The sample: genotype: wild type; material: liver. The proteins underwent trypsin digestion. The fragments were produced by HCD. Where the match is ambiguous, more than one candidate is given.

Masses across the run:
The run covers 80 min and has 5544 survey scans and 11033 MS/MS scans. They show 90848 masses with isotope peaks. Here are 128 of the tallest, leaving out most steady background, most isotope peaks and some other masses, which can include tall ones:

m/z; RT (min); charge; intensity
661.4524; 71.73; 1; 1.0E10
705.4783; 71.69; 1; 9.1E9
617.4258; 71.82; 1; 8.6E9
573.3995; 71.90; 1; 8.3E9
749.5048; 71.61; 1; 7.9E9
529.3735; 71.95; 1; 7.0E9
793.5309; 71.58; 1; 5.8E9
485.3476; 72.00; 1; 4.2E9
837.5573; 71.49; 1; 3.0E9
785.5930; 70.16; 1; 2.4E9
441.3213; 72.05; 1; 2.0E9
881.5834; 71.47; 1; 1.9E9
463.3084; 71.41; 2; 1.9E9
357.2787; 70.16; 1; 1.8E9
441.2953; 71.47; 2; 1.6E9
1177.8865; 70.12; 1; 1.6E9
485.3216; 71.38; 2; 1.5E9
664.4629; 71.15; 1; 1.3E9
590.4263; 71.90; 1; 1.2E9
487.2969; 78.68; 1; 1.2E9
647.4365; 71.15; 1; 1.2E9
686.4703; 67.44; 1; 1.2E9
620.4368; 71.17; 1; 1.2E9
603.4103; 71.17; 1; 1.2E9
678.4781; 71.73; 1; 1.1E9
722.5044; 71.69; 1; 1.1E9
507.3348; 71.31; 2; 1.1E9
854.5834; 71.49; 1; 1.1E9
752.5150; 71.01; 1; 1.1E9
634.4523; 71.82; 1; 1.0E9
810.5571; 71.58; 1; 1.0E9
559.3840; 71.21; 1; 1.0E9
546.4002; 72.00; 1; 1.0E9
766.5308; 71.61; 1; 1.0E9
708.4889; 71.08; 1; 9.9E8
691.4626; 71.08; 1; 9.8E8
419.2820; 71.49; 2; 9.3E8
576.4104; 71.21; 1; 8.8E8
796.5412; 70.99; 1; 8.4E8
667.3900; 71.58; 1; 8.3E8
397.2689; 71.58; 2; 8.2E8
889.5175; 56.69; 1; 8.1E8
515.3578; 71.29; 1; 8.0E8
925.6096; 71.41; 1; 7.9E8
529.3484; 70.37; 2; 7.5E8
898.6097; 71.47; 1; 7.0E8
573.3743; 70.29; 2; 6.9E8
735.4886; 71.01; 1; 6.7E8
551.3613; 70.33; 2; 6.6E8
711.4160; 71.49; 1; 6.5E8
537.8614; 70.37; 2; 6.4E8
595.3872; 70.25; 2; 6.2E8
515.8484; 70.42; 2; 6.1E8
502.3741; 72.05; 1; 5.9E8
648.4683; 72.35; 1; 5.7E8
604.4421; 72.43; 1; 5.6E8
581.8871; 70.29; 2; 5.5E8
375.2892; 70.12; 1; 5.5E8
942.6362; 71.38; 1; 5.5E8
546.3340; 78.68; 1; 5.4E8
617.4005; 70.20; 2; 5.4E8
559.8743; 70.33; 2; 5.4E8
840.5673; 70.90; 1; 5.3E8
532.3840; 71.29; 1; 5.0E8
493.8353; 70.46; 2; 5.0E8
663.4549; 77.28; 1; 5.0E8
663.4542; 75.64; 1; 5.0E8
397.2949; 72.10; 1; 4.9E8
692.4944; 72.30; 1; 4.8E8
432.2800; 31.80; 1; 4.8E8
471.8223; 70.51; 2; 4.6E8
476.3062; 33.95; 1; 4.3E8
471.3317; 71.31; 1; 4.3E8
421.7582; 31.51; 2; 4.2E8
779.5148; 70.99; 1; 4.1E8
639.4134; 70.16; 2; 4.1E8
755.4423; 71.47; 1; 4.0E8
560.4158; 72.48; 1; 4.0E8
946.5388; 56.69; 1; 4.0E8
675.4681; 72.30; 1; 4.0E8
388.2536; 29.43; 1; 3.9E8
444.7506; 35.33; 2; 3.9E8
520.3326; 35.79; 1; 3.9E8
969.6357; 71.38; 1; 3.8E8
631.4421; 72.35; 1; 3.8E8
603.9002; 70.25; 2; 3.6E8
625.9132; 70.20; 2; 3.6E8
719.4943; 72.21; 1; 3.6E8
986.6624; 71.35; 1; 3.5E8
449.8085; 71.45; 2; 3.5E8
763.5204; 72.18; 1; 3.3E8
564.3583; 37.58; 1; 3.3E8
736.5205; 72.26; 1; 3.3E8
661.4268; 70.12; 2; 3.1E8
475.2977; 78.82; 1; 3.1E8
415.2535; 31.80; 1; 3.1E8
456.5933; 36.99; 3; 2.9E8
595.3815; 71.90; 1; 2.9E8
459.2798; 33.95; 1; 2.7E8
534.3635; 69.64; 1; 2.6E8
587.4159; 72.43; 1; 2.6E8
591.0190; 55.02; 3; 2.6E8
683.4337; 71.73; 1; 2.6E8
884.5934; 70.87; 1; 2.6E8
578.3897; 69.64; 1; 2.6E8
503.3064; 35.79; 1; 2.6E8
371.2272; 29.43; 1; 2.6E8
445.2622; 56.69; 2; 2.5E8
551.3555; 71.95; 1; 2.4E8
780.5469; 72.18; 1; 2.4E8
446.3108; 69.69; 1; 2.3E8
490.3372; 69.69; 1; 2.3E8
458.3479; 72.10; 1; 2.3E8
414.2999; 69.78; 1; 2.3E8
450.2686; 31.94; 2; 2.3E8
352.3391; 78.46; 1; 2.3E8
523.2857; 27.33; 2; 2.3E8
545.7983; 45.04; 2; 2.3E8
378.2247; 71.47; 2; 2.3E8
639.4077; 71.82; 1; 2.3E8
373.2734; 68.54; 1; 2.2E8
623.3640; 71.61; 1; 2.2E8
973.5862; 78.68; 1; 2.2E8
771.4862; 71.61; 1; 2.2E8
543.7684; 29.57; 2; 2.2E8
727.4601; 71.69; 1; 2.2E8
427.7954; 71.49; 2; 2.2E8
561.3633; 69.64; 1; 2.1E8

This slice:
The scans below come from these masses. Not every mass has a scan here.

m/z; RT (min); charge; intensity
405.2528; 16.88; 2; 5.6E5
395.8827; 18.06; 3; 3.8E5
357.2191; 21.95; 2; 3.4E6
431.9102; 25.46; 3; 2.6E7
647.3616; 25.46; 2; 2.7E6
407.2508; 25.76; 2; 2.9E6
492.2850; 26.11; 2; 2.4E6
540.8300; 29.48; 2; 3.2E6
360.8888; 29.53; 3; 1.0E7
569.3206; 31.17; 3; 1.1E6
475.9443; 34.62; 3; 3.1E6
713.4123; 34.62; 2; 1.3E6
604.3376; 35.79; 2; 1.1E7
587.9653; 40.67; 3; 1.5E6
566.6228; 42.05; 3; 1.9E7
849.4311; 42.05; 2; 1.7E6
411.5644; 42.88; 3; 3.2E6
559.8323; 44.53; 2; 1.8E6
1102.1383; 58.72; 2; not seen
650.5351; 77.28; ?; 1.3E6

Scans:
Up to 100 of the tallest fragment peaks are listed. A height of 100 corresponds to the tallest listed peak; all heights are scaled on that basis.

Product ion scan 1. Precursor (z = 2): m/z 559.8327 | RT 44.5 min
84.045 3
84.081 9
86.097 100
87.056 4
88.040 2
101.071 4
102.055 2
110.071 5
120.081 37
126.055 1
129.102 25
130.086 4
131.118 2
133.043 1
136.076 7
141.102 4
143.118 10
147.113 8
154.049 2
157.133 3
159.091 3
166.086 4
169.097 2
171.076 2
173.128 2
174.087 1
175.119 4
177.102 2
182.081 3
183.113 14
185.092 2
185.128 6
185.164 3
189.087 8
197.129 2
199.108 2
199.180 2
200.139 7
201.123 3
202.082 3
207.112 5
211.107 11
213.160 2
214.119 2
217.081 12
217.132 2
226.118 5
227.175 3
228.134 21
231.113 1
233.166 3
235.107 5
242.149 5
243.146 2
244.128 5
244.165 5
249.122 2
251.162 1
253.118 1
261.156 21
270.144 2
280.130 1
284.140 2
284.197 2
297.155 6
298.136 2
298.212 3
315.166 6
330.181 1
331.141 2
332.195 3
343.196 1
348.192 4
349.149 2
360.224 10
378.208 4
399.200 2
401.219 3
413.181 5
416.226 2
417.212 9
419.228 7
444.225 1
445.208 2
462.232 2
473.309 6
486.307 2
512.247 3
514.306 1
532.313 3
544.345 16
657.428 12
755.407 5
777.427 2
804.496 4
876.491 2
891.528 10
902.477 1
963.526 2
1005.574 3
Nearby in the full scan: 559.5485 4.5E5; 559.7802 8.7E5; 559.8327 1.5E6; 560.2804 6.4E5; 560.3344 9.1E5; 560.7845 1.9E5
Fragment assignments: 147.113 (y1) | 261.156 (y2) | 360.224 (y3) | 473.309 (y4) | 544.345 (y5) | 657.428 (y6) | 804.496 (y7) | 891.528 (y8) | 1005.574 (y9) | 228.134 (b2) | 315.166 (b3) | 462.232 (b4) | 129.102 (y1-H2O) | 130.086 (y1-NH3) | 243.146 (y2-H2O) | 244.128 (y2-NH3) | 343.196 (y3-NH3) | 211.107 (b2-NH3) | 297.155 (b3-H2O) | 298.136 (b3-NH3) | 444.225 (b4-H2O) | 445.208 (b4-NH3) | 200.139 (a2) | 157.133 (int. IA-CO) | 174.087 (int. NS-CO) | 185.128 (int. IA) | 185.164 (int. LV-CO) | 202.082 (int. NS) | 207.112 (int. SF-CO) | 213.160 (int. LV) | 214.119 (int. VN) | 235.107 (int. SF) | 284.197 (int. ALV) | 298.212 (int. IAL) | 330.181 (int. SFI-H2O) | 331.141 (int. NSF-H2O) | 332.195 (int. FIA) | 348.192 (int. SFI) | 349.149 (int. NSF) | 419.228 (int. SFIA) | 84.081 (Imm-K-NH3) | 86.097 (Imm-L/I) | 87.056 (Imm-N) | 120.081 (Imm-F)
Shortlist:
  LNSFIALVNK [confident, 99%]

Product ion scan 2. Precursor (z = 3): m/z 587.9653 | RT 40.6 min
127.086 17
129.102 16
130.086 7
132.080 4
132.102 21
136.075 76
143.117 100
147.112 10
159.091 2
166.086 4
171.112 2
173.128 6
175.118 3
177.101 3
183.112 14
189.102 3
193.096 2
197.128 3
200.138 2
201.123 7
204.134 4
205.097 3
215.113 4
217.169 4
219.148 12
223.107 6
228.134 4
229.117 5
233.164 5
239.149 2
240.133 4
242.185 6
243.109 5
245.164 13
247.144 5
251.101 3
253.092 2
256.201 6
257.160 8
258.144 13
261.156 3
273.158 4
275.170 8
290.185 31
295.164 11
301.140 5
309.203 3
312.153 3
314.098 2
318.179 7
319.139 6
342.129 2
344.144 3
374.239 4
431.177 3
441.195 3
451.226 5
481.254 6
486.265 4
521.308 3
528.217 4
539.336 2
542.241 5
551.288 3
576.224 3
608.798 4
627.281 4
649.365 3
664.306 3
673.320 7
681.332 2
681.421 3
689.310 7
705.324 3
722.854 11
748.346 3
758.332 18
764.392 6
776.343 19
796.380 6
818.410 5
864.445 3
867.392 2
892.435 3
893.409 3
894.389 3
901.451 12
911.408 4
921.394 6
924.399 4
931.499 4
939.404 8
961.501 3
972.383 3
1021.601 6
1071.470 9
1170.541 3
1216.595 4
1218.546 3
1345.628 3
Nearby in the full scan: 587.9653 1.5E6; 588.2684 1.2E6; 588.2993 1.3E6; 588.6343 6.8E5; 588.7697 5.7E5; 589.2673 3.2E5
Fragment assignments: 147.112 (y1) | 275.170 (y2) | 374.239 (y3) | 521.308 (y4) | 261.156 (y4^2+) | 649.365 (y5) | 764.392 (y6) | 901.451 (y7) | 451.226 (y7^2+) | 551.288 (y9^2+) | 1216.595 (y10) | 608.798 (y10^2+) | 1345.628 (y11) | 673.320 (y11^2+) | 722.854 (y12^2+) | 796.380 (y13^2+) | 171.112 (b1) | 318.179 (b2) | 748.346 (b6) | 129.102 (y1-H2O) | 130.086 (y1-NH3) | 257.160 (y2-H2O) | 258.144 (y2-NH3) | 143.117 (a1) | 290.185 (a2) | 344.144 (int. VED) | 431.177 (int. VEDS) | 528.217 (int. HDQF)
Shortlist:
  [Carbamidomethyl]-LFVEDSIHDQFVQK [probable, 85%]
  other [unlikely, 15%]

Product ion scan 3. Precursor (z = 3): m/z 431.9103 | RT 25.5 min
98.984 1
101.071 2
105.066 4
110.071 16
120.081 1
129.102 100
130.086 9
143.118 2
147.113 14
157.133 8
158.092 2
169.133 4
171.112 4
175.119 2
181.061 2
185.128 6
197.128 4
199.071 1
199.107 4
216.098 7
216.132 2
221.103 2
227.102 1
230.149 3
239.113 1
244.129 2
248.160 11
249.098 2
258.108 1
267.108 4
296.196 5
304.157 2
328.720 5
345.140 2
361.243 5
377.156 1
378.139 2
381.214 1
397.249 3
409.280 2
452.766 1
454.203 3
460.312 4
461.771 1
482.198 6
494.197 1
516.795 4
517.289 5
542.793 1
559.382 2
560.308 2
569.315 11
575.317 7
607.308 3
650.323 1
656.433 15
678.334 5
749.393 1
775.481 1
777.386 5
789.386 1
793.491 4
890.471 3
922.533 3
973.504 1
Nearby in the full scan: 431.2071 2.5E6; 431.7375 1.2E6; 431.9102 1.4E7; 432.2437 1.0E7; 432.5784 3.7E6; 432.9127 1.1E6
Fragment assignments: 147.113 (y1) | 248.160 (y2) | 361.243 (y3) | 460.312 (y4) | 559.382 (y5) | 656.433 (y6) | 328.720 (y6^2+) | 793.491 (y7) | 397.249 (y7^2+) | 922.533 (y8) | 461.771 (y8^2+) | 569.315 (y10^2+) | 244.129 (b2) | 130.086 (y1-NH3) | 230.149 (y2-H2O) | 775.481 (y7-H2O) | 452.766 (y8-H2O^2+) | 516.795 (y9-H2O^2+) | 517.289 (y9-NH3^2+) | 560.308 (y10-H2O^2+) | 129.102 (a1) | 216.132 (a2) | 169.133 (int. PV-CO) | 197.128 (int. PV) | 216.098 (int. SQ) | 239.113 (int. EH-CO) | 249.098 (int. EH-H2O) | 258.108 (int. QE) | 267.108 (int. EH) | 296.196 (int. PVV) | 345.140 (int. SQE) | 409.280 (int. PVVL) | 482.198 (int. SQEH) | 101.071 (Imm-Q) | 110.071 (Imm-H)
Shortlist:
  [Carbamidomethyl]-VSQEHPVVLTK [probable, 85%]
  other [unlikely, 15%]

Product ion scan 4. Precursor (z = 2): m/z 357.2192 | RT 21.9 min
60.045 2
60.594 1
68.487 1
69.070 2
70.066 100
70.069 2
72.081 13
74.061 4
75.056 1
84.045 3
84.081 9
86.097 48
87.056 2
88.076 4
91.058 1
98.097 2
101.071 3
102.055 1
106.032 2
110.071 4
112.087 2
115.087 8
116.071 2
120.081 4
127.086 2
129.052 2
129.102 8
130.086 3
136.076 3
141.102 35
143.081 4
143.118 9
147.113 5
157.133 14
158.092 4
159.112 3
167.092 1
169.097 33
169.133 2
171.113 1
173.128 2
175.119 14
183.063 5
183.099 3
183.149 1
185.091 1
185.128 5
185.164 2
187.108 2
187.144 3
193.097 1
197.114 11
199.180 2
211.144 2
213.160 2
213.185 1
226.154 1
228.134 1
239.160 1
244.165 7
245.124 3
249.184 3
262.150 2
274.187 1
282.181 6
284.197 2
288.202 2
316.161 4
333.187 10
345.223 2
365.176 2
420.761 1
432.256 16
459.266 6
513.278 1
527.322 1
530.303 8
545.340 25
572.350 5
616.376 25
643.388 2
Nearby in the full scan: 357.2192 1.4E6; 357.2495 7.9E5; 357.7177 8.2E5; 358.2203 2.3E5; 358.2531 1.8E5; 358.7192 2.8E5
Fragment assignments: 175.119 (y1) | 262.150 (y2) | 333.187 (y3) | 432.256 (y4) | 545.340 (y5) | 616.376 (y6) | 169.097 (b2) | 282.181 (b3) | 158.092 (y1-NH3) | 245.124 (y2-NH3) | 316.161 (y3-NH3) | 141.102 (a2) | 143.118 (int. VA-CO) | 157.133 (int. AL-CO) | 171.113 (int. VA) | 185.128 (int. AL) | 185.164 (int. LV-CO) | 213.160 (int. LV) | 284.197 (int. ALV) | 60.045 (Imm-S) | 70.066 (Imm-P) | 72.081 (Imm-V) | 86.097 (Imm-L/I) | 112.087 (Imm-R-NH3)
Shortlist:
  PALVASR [confident, 99%]

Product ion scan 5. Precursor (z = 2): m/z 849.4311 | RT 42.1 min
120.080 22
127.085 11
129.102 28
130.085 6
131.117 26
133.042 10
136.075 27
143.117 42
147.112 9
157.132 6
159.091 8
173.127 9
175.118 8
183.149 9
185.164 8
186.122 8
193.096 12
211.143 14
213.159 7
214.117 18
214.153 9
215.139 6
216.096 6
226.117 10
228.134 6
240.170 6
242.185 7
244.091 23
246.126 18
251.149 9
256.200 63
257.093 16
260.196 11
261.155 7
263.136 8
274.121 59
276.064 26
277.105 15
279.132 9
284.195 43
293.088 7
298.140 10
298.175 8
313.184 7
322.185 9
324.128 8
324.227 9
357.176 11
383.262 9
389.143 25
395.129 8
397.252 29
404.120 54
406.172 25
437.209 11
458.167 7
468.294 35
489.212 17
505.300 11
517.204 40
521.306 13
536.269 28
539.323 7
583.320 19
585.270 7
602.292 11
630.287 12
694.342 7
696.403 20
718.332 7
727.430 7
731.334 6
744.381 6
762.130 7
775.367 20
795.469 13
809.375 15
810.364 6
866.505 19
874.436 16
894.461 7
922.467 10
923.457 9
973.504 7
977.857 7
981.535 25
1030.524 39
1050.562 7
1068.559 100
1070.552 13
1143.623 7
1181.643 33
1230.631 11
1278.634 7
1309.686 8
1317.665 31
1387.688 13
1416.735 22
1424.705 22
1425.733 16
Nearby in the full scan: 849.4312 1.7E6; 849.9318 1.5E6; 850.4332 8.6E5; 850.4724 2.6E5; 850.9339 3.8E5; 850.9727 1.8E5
Fragment assignments: 147.112 (y1) | 260.196 (y2) | 397.252 (y3) | 468.294 (y4) | 583.320 (y5) | 696.403 (y6) | 795.469 (y7) | 866.505 (y8) | 981.535 (y9) | 1068.559 (y10) | 1181.643 (y11) | 1309.686 (y12) | 1424.705 (y13) | 274.121 (b2) | 389.143 (b3) | 517.204 (b4) | 630.287 (b5) | 129.102 (y1-H2O) | 130.085 (y1-NH3) | 242.185 (y2-H2O) | 1050.562 (y10-H2O) | 246.126 (a2) | 489.212 (a4) | 602.292 (a5) | 284.195 (int. AVL) | 322.185 (int. AHL) | 324.128 (int. DAH) | 357.176 (int. DQI) | 404.120 (int. C[Carbamidomethyl]DQ) | 437.209 (int. LDAH) | 133.042 (Imm-C(cam))
Shortlist:
  IC[Carbamidomethyl]DQISDAVLDAHLK [confident, 99%]

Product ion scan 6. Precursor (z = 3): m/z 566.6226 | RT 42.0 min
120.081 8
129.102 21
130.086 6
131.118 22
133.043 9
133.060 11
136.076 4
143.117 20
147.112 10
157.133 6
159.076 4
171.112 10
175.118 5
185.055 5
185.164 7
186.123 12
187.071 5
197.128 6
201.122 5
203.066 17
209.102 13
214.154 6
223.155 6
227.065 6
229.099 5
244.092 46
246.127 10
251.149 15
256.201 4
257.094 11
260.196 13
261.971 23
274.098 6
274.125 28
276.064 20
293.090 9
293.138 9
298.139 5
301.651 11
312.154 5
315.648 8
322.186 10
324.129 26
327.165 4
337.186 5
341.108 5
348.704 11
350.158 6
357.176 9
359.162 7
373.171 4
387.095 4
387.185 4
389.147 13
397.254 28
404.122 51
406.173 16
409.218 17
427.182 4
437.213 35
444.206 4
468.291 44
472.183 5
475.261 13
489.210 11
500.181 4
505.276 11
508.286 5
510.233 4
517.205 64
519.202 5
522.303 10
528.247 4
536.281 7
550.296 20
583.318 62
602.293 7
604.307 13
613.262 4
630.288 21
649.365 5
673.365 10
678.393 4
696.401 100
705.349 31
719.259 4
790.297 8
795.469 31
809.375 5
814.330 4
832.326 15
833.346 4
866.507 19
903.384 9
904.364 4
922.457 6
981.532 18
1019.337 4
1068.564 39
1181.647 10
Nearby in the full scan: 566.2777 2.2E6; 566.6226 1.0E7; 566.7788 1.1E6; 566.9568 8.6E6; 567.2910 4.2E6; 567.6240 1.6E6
The same neutral mass as scan 5, in a different charge state and at about the same time. Recurring here: that scan's y4, y5, y6, y7, y8, y9, y10 and y11.
Fragment assignments: 147.112 (y1) | 260.196 (y2) | 397.254 (y3) | 468.291 (y4) | 583.318 (y5) | 696.401 (y6) | 348.704 (y6^2+) | 795.469 (y7) | 866.507 (y8) | 981.532 (y9) | 1068.564 (y10) | 1181.647 (y11) | 389.147 (b3) | 517.205 (b4) | 630.288 (b5) | 903.384 (b8) | 129.102 (y1-H2O) | 130.086 (y1-NH3) | 678.393 (y6-H2O) | 500.181 (b4-NH3) | 613.262 (b5-NH3) | 814.330 (b7-H2O) | 246.127 (a2) | 489.210 (a4) | 602.293 (a5) | 143.117 (int. AV-CO) | 159.076 (int. DA-CO) | 171.112 (int. AV) | 185.055 (int. SD-H2O) | 187.071 (int. DA) | 201.122 (int. IS) | 203.066 (int. SD) | 209.102 (int. AH) | 223.155 (int. HL-CO) | 244.092 (int. DQ) | 251.149 (int. HL) | 276.064 (int. C[Carbamidomethyl]D) | 322.186 (int. AHL) | 324.129 (int. DAH) | 357.176 (int. DQI) | 373.171 (int. SDAV) | 387.185 (int. ISDA) | 404.122 (int. C[Carbamidomethyl]DQ) | 437.213 (int. LDAH) | 444.206 (int. DQIS) | 133.043 (Imm-C(cam))
Shortlist:
  IC[Carbamidomethyl]DQISDAVLDAHLK [confident, 99%]

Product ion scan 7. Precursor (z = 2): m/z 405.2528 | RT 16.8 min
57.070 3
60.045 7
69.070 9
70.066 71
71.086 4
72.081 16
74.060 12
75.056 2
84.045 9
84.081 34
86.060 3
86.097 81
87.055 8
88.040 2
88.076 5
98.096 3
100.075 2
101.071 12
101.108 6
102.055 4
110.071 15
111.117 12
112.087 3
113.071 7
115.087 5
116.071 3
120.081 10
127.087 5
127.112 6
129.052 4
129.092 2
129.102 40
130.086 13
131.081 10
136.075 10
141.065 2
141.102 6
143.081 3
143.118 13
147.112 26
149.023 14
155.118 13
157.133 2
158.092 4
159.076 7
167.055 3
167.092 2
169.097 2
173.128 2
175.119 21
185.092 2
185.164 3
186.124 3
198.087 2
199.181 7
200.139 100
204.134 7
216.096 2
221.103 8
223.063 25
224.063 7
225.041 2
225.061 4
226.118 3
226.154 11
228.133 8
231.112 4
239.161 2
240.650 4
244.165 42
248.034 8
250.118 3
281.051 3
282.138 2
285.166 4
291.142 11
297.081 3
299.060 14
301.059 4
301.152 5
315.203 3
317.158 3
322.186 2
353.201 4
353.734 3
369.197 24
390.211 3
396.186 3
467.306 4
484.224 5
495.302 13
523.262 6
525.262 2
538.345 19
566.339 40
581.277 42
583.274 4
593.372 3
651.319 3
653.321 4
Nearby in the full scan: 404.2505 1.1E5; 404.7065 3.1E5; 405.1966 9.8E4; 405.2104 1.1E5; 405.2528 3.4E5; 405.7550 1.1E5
Fragment assignments: 147.112 (y1) | 244.165 (y2) | 315.203 (y3) | 285.166 (b2) | 495.302 (b4) | 566.339 (b5) | 129.102 (y1-H2O) | 130.086 (y1-NH3) | 226.154 (y2-H2O) | 467.306 (a4) | 538.345 (a5) | 70.066 (Imm-P) | 84.081 (Imm-K-NH3) | 86.097 (Imm-L/I) | 101.108 (Imm-K) | 112.087 (Imm-R-NH3)
Shortlist:
  [Carbamidomethyl]-RAPLAPK [unlikely, 30%]
  other [likely, 70%]

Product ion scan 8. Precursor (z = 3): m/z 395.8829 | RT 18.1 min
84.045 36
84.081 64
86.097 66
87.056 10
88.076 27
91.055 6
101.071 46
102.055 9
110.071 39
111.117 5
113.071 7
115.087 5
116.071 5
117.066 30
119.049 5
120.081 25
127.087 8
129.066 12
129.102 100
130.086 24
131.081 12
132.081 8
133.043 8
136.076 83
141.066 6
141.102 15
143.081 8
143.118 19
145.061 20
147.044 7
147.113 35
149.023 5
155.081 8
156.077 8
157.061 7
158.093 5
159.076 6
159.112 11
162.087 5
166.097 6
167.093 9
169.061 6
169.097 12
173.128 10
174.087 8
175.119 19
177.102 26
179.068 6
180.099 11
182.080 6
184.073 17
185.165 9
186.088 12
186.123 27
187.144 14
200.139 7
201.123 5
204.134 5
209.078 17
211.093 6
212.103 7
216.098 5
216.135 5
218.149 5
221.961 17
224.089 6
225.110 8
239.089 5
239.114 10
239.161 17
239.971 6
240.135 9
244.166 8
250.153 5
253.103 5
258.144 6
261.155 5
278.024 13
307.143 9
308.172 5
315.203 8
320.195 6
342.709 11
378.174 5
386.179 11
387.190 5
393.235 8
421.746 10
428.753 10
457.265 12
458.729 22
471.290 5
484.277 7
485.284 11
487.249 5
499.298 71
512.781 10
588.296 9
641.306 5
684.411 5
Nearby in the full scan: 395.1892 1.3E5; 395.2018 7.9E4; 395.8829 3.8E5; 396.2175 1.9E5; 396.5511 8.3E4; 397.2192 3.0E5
Fragment assignments: 175.119 (y1) | 499.298 (y4) | 250.153 (y4^2+) | 684.411 (y5) | 342.709 (y5^2+) | 421.746 (y7^2+) | 457.265 (y8^2+) | 145.061 (b2) | 158.093 (y1-NH3) | 512.781 (y9-NH3^2+) | 117.066 (a2) | 84.045 (Imm-Q-NH3) | 86.097 (Imm-L/I) | 87.056 (Imm-N) | 101.071 (Imm-Q)
Shortlist:
  SGQASAK[Carbamidomethyl]PNLR [possible, 40%]
  [Carbamidomethyl]-SGQASAKPNLR [unlikely, 30%]
  other [unlikely, 30%]

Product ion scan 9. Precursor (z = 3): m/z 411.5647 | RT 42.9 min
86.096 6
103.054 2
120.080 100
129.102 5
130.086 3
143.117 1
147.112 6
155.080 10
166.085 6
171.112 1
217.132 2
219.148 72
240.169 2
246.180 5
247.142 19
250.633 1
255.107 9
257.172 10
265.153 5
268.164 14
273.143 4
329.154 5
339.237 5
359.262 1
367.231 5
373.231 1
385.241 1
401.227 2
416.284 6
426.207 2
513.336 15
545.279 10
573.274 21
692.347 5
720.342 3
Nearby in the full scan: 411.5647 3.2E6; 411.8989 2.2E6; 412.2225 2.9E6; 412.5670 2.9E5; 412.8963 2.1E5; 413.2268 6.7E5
Fragment assignments: 147.112 (y1) | 246.180 (y2) | 359.262 (y3) | 416.284 (y4) | 513.336 (y5) | 257.172 (y5^2+) | 329.154 (b2) | 426.207 (b3) | 573.274 (b4) | 720.342 (b5) | 129.102 (y1-H2O) | 130.086 (y1-NH3) | 545.279 (a4) | 692.347 (a5) | 143.117 (int. GL-CO) | 155.080 (int. PG) | 171.112 (int. GL) | 268.164 (int. PGL) | 367.231 (int. PGLV) | 401.227 (int. RPF) | 86.096 (Imm-L/I) | 120.080 (Imm-F)
Shortlist:
  [Carbamidomethyl]-DRPFFPGLVK [likely, 65%]
  D[Carbamidomethyl]RPFFPGLVK [unlikely, 5%]
  other [unlikely, 30%]

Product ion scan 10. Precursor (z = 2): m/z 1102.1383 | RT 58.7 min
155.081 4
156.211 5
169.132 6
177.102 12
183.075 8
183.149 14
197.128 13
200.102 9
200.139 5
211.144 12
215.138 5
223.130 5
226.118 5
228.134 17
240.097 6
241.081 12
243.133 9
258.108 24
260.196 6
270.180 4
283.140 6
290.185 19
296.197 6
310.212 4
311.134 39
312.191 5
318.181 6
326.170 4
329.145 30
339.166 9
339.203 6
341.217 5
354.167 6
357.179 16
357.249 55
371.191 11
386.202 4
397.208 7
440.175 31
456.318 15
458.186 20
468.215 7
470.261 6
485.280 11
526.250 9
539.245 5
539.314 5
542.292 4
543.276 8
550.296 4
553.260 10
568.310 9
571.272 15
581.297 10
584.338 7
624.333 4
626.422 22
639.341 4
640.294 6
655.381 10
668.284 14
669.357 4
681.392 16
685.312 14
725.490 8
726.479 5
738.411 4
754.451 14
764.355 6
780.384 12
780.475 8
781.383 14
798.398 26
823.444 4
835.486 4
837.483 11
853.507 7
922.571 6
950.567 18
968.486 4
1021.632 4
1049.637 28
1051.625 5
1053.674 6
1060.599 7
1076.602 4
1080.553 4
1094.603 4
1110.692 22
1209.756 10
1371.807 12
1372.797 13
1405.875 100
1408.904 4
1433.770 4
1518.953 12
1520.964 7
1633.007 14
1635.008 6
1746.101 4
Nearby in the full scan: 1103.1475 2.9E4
Fragment assignments: 260.196 (y2) | 357.249 (y3) | 456.318 (y4) | 626.422 (y6) | 725.490 (y7) | 1053.674 (y10) | 1110.692 (y11) | 1209.756 (y12) | 1405.875 (y14) | 1518.953 (y15) | 1633.007 (y16) | 1746.101 (y17) | 329.145 (b3) | 458.186 (b4) | 571.272 (b5) | 685.312 (b6) | 798.398 (b7) | 183.075 (b2-H2O) | 311.134 (b3-H2O) | 440.175 (b4-H2O) | 553.260 (b5-H2O) | 668.284 (b6-NH3) | 780.384 (b7-H2O) | 543.276 (a5) | 169.132 (int. PV-CO) | 183.149 (int. LP-CO) | 197.128 (int. PV) | 200.102 (int. AQ) | 200.139 (int. LN-CO) | 211.144 (int. LP) | 215.138 (int. EL-CO) | 228.134 (int. LN) | 240.097 (int. QE-H2O) | 243.133 (int. EL) | 258.108 (int. QE) | 270.180 (int. LVG) | 296.197 (int. PVV) | 310.212 (int. LPV) | 339.166 (int. ELN-H2O) | 341.217 (int. LNL) | 357.179 (int. ELN) | 371.191 (int. QEL) | 386.202 (int. GSQL) | 470.261 (int. ELNL) | 568.310 (int. PVVGSQ)
Shortlist:
  EAQELNLPVVGSQLVGLVPLK [probable, 95%]

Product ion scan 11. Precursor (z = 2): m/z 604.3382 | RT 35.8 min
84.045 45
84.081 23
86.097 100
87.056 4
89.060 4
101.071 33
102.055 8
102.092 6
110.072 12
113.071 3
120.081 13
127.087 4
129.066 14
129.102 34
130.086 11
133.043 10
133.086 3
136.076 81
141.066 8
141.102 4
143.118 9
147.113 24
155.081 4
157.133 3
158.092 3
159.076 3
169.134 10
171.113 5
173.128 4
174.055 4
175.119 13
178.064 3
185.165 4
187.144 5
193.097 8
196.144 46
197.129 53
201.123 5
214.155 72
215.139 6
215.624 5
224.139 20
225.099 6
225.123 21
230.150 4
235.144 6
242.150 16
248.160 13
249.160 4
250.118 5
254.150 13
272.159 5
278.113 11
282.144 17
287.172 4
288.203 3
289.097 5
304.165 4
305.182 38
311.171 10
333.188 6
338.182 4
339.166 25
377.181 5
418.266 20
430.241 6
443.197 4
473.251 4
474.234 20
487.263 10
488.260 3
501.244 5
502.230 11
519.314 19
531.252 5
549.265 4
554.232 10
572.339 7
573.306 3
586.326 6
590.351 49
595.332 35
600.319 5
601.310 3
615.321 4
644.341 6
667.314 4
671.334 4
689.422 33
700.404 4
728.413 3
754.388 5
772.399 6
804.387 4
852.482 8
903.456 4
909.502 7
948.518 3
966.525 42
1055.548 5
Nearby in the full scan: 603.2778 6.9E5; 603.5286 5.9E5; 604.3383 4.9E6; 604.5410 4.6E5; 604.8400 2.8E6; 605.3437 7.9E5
Fragment assignments: 147.113 (y1) | 248.160 (y2) | 305.182 (y3) | 418.266 (y4) | 519.314 (y5) | 590.351 (y6) | 689.422 (y7) | 852.482 (y8) | 909.502 (y9) | 966.525 (y10) | 242.150 (b2) | 129.102 (y1-H2O) | 130.086 (y1-NH3) | 230.150 (y2-H2O) | 287.172 (y3-H2O) | 572.339 (y6-H2O) | 948.518 (y10-H2O) | 224.139 (b2-H2O) | 225.123 (b2-NH3) | 282.144 (b3-NH3) | 338.182 (b4-H2O) | 339.166 (b4-NH3) | 501.244 (b5-H2O) | 502.230 (b5-NH3) | 600.319 (b6-H2O) | 772.399 (b8-H2O) | 101.071 (a1) | 214.155 (a2) | 595.332 (prec-H2O^2+) | 141.066 (int. GT-H2O) | 143.118 (int. LG-CO) | 159.076 (int. GT) | 171.113 (int. LG) | 187.144 (int. TI-CO) | 197.129 (int. TI-H2O) | 215.139 (int. TI) | 254.150 (int. VAT-H2O) | 272.159 (int. VAT) | 278.113 (int. GGY) | 377.181 (int. GGYV) | 84.045 (Imm-Q-NH3) | 84.081 (Imm-K-NH3) | 86.097 (Imm-L/I) | 136.076 (Imm-Y)
Shortlist:
  QLGGYVATIGTK [confident, 99%]

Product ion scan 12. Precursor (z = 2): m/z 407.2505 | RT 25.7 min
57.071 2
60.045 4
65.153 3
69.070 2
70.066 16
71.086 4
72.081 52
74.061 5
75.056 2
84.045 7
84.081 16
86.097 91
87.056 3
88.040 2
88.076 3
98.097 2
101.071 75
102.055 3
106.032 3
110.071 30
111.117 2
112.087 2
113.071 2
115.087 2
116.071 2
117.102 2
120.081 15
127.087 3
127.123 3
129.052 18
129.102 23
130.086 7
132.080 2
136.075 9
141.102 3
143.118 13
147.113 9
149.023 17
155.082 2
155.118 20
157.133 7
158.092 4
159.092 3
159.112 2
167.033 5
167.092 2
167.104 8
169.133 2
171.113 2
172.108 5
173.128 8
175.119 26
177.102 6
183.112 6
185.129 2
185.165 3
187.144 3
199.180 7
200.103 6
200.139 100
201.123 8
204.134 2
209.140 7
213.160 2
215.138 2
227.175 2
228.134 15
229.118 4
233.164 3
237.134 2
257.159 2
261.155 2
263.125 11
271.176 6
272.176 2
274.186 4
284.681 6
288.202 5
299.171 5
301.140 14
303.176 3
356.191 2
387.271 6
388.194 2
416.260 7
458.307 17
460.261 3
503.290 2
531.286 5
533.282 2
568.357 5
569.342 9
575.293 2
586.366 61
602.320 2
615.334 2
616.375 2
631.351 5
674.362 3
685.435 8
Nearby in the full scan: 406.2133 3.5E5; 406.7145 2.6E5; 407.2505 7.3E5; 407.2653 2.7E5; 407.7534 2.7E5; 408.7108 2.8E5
Fragment assignments: 175.119 (y1) | 288.202 (y2) | 387.271 (y3) | 458.307 (y4) | 586.366 (y5) | 685.435 (y6) | 228.134 (b2) | 356.191 (b3) | 158.092 (y1-NH3) | 271.176 (y2-NH3) | 569.342 (y5-NH3) | 101.071 (a1) | 200.139 (a2) | 143.118 (int. AV-CO) | 171.113 (int. AV) | 172.108 (int. QA-CO) | 185.165 (int. VL-CO) | 200.103 (int. QA) | 213.160 (int. VL) | 299.171 (int. VQA) | 72.081 (Imm-V) | 84.045 (Imm-Q-NH3) | 86.097 (Imm-L/I) | 112.087 (Imm-R-NH3)
Shortlist:
  [Carbamidomethyl]-AVQAVLR [probable, 85%]
  other [unlikely, 15%]

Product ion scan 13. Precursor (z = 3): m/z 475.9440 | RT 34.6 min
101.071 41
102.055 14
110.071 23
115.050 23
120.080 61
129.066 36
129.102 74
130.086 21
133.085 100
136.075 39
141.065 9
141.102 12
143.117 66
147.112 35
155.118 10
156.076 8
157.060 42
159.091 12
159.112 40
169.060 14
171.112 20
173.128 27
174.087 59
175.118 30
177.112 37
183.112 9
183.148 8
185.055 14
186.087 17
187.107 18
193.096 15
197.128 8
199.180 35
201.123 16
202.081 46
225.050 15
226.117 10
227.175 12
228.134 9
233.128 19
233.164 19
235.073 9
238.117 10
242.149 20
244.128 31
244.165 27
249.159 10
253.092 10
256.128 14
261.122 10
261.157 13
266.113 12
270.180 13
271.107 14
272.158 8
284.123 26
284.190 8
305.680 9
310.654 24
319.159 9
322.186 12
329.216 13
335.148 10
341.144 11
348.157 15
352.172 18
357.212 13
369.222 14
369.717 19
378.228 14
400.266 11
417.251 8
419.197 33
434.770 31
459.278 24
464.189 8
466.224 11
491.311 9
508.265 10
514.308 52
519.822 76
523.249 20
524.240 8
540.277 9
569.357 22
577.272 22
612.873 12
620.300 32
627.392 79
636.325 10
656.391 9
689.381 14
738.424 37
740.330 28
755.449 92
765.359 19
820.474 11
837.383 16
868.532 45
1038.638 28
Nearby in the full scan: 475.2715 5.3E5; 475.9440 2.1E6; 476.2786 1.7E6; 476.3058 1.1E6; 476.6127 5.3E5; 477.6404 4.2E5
Fragment assignments: 147.112 (y1) | 244.165 (y2) | 400.266 (y3) | 514.308 (y4) | 627.392 (y5) | 755.449 (y6) | 378.228 (y6^2+) | 868.532 (y7) | 434.770 (y7^2+) | 491.311 (y8^2+) | 1038.638 (y9) | 519.822 (y9^2+) | 569.357 (y10^2+) | 612.873 (y11^2+) | 656.391 (y12^2+) | 202.081 (b2) | 129.102 (y1-H2O) | 130.086 (y1-NH3) | 738.424 (y6-NH3) | 369.717 (y6-NH3^2+) | 185.055 (b2-NH3) | 540.277 (b6-H2O) | 174.087 (a2) | 226.117 (int. SVG-H2O) | 244.128 (int. SVG) | 270.180 (int. VGL) | 357.212 (int. SVGL) | 101.071 (Imm-Q)
Shortlist:
  NSSVGLIQLNRPK [confident, 99%]

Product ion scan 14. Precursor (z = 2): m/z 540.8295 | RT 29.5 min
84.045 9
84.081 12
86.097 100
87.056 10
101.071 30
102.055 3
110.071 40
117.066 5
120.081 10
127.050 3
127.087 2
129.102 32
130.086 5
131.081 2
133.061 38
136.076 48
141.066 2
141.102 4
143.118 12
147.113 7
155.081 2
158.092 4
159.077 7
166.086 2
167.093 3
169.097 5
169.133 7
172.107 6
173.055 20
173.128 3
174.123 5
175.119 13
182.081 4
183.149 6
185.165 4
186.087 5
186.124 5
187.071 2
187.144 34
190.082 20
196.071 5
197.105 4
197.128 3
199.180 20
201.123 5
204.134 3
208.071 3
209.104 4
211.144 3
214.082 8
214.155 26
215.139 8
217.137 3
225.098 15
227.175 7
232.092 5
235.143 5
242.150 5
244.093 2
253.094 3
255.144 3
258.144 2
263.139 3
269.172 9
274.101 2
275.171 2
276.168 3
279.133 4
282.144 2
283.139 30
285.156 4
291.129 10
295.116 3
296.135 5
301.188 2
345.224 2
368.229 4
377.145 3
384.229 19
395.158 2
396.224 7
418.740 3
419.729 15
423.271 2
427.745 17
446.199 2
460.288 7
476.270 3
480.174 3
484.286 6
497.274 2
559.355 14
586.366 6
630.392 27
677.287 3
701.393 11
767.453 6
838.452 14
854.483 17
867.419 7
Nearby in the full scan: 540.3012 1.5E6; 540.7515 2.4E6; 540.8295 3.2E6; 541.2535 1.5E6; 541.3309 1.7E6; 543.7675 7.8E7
Fragment assignments: 175.119 (y1) | 276.168 (y2) | 460.288 (y4) | 559.355 (y5) | 630.392 (y6) | 767.453 (y7) | 384.229 (y7^2+) | 854.483 (y8) | 427.745 (y8^2+) | 484.286 (y9^2+) | 227.175 (b2) | 158.092 (y1-NH3) | 418.740 (y8-H2O^2+) | 199.180 (a2) | 242.150 (int. AVA) | 296.135 (int. SHA) | 86.097 (Imm-L/I) | 110.071 (Imm-H)
Shortlist:
  ILSHAVALTR [confident, 99%]

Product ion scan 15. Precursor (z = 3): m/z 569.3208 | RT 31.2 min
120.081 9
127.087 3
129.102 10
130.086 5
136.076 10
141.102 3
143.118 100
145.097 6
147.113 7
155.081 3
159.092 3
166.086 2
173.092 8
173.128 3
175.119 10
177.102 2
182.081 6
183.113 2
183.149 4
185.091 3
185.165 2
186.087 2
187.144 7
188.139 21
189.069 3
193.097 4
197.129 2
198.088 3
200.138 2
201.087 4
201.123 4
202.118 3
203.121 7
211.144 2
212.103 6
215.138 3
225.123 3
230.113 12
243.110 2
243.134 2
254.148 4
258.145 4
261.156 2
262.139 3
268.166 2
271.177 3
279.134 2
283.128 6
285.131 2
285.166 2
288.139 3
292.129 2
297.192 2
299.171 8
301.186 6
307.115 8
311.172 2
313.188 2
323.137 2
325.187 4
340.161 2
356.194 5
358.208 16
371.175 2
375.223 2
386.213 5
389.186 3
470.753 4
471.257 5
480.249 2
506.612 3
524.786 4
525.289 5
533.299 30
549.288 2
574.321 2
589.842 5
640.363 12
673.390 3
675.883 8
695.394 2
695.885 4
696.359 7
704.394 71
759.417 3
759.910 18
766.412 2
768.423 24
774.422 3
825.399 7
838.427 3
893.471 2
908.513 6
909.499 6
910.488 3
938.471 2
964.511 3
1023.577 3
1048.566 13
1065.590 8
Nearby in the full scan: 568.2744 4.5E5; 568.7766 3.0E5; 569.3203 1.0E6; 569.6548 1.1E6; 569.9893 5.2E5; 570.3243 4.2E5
Fragment assignments: 175.119 (y1) | 386.213 (y3) | 1065.590 (y9) | 533.299 (y9^2+) | 589.842 (y10^2+) | 640.363 (y11^2+) | 675.883 (y12^2+) | 704.394 (y13^2+) | 768.423 (y14^2+) | 299.171 (b2) | 356.194 (b3) | 525.289 (y4-NH3) | 838.427 (y7-NH3) | 1048.566 (y9-NH3) | 524.786 (y9-NH3^2+) | 695.394 (y13-H2O^2+) | 695.885 (y13-NH3^2+) | 759.417 (y14-H2O^2+) | 759.910 (y14-NH3^2+) | 143.118 (a1) | 271.177 (a2) | 145.097 (int. AT-CO) | 155.081 (int. AT-H2O) | 173.092 (int. AT) | 183.149 (int. IP-CO) | 186.087 (int. QG) | 187.144 (int. TI-CO) | 197.129 (int. TI-H2O) | 211.144 (int. IP) | 212.103 (int. PN) | 215.138 (int. TI) | 230.113 (int. GAT) | 243.110 (int. NQ) | 325.187 (int. PIN)
Shortlist:
  [Carbamidomethyl]-IQGATIPINQARPNR [probable, 85%]
  other [unlikely, 15%]

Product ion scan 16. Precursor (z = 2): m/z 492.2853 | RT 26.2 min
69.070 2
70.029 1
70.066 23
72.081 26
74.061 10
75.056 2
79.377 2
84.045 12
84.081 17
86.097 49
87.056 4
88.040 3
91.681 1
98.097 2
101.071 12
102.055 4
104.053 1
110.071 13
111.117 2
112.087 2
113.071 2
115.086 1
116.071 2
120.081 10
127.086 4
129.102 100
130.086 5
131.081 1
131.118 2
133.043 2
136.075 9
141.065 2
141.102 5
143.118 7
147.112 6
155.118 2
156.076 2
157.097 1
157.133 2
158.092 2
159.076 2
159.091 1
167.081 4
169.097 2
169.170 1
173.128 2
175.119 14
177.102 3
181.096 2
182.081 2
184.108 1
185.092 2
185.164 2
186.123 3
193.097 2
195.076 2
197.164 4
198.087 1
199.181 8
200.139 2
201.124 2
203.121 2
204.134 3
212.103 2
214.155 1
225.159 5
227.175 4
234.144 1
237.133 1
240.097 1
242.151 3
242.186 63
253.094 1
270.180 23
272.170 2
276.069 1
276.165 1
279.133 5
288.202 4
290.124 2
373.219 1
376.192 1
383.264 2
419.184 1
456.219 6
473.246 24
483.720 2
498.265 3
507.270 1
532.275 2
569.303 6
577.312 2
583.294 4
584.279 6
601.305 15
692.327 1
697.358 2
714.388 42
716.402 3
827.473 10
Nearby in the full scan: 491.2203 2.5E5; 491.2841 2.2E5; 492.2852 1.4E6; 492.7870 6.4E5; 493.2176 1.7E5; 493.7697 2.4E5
Fragment assignments: 175.119 (y1) | 376.192 (y3) | 473.246 (y4) | 601.305 (y5) | 714.388 (y6) | 827.473 (y7) | 157.097 (b1) | 270.180 (b2) | 383.264 (b3) | 158.092 (y1-NH3) | 456.219 (y4-NH3) | 583.294 (y5-H2O) | 584.279 (y5-NH3) | 697.358 (y6-NH3) | 129.102 (a1) | 242.186 (a2) | 167.081 (int. PS-H2O) | 185.092 (int. PS) | 199.181 (int. LI-CO) | 214.155 (int. IQ-CO) | 227.175 (int. LI) | 242.151 (int. IQ) | 70.066 (Imm-P) | 72.081 (Imm-V) | 84.045 (Imm-Q-NH3) | 86.097 (Imm-L/I) | 87.056 (Imm-N) | 101.071 (Imm-Q) | 112.087 (Imm-R-NH3)
Shortlist:
  [Carbamidomethyl]-VLIQPSNR [probable, 85%]
  other [unlikely, 15%]

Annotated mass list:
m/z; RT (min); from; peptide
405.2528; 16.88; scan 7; [Carbamidomethyl]-RAPLAPK (only a guess)
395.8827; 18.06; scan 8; SGQASAK[Carbamidomethyl]PNLR (only a guess)
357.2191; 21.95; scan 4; PALVASR
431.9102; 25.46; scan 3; [Carbamidomethyl]-VSQEHPVVLTK
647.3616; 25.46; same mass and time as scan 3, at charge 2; [Carbamidomethyl]-VSQEHPVVLTK
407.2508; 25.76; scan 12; [Carbamidomethyl]-AVQAVLR
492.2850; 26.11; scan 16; [Carbamidomethyl]-VLIQPSNR
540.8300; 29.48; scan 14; ILSHAVALTR
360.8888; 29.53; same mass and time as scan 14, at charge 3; ILSHAVALTR
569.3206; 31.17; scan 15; [Carbamidomethyl]-IQGATIPINQARPNR
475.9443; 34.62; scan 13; NSSVGLIQLNRPK
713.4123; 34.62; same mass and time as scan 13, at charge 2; NSSVGLIQLNRPK
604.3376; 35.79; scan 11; QLGGYVATIGTK
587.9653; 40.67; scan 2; [Carbamidomethyl]-LFVEDSIHDQFVQK
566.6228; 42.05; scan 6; IC[Carbamidomethyl]DQISDAVLDAHLK
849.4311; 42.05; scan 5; IC[Carbamidomethyl]DQISDAVLDAHLK
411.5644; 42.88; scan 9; [Carbamidomethyl]-DRPFFPGLVK (uncertain)
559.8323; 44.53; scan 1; LNSFIALVNK
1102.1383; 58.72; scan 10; EAQELNLPVVGSQLVGLVPLK
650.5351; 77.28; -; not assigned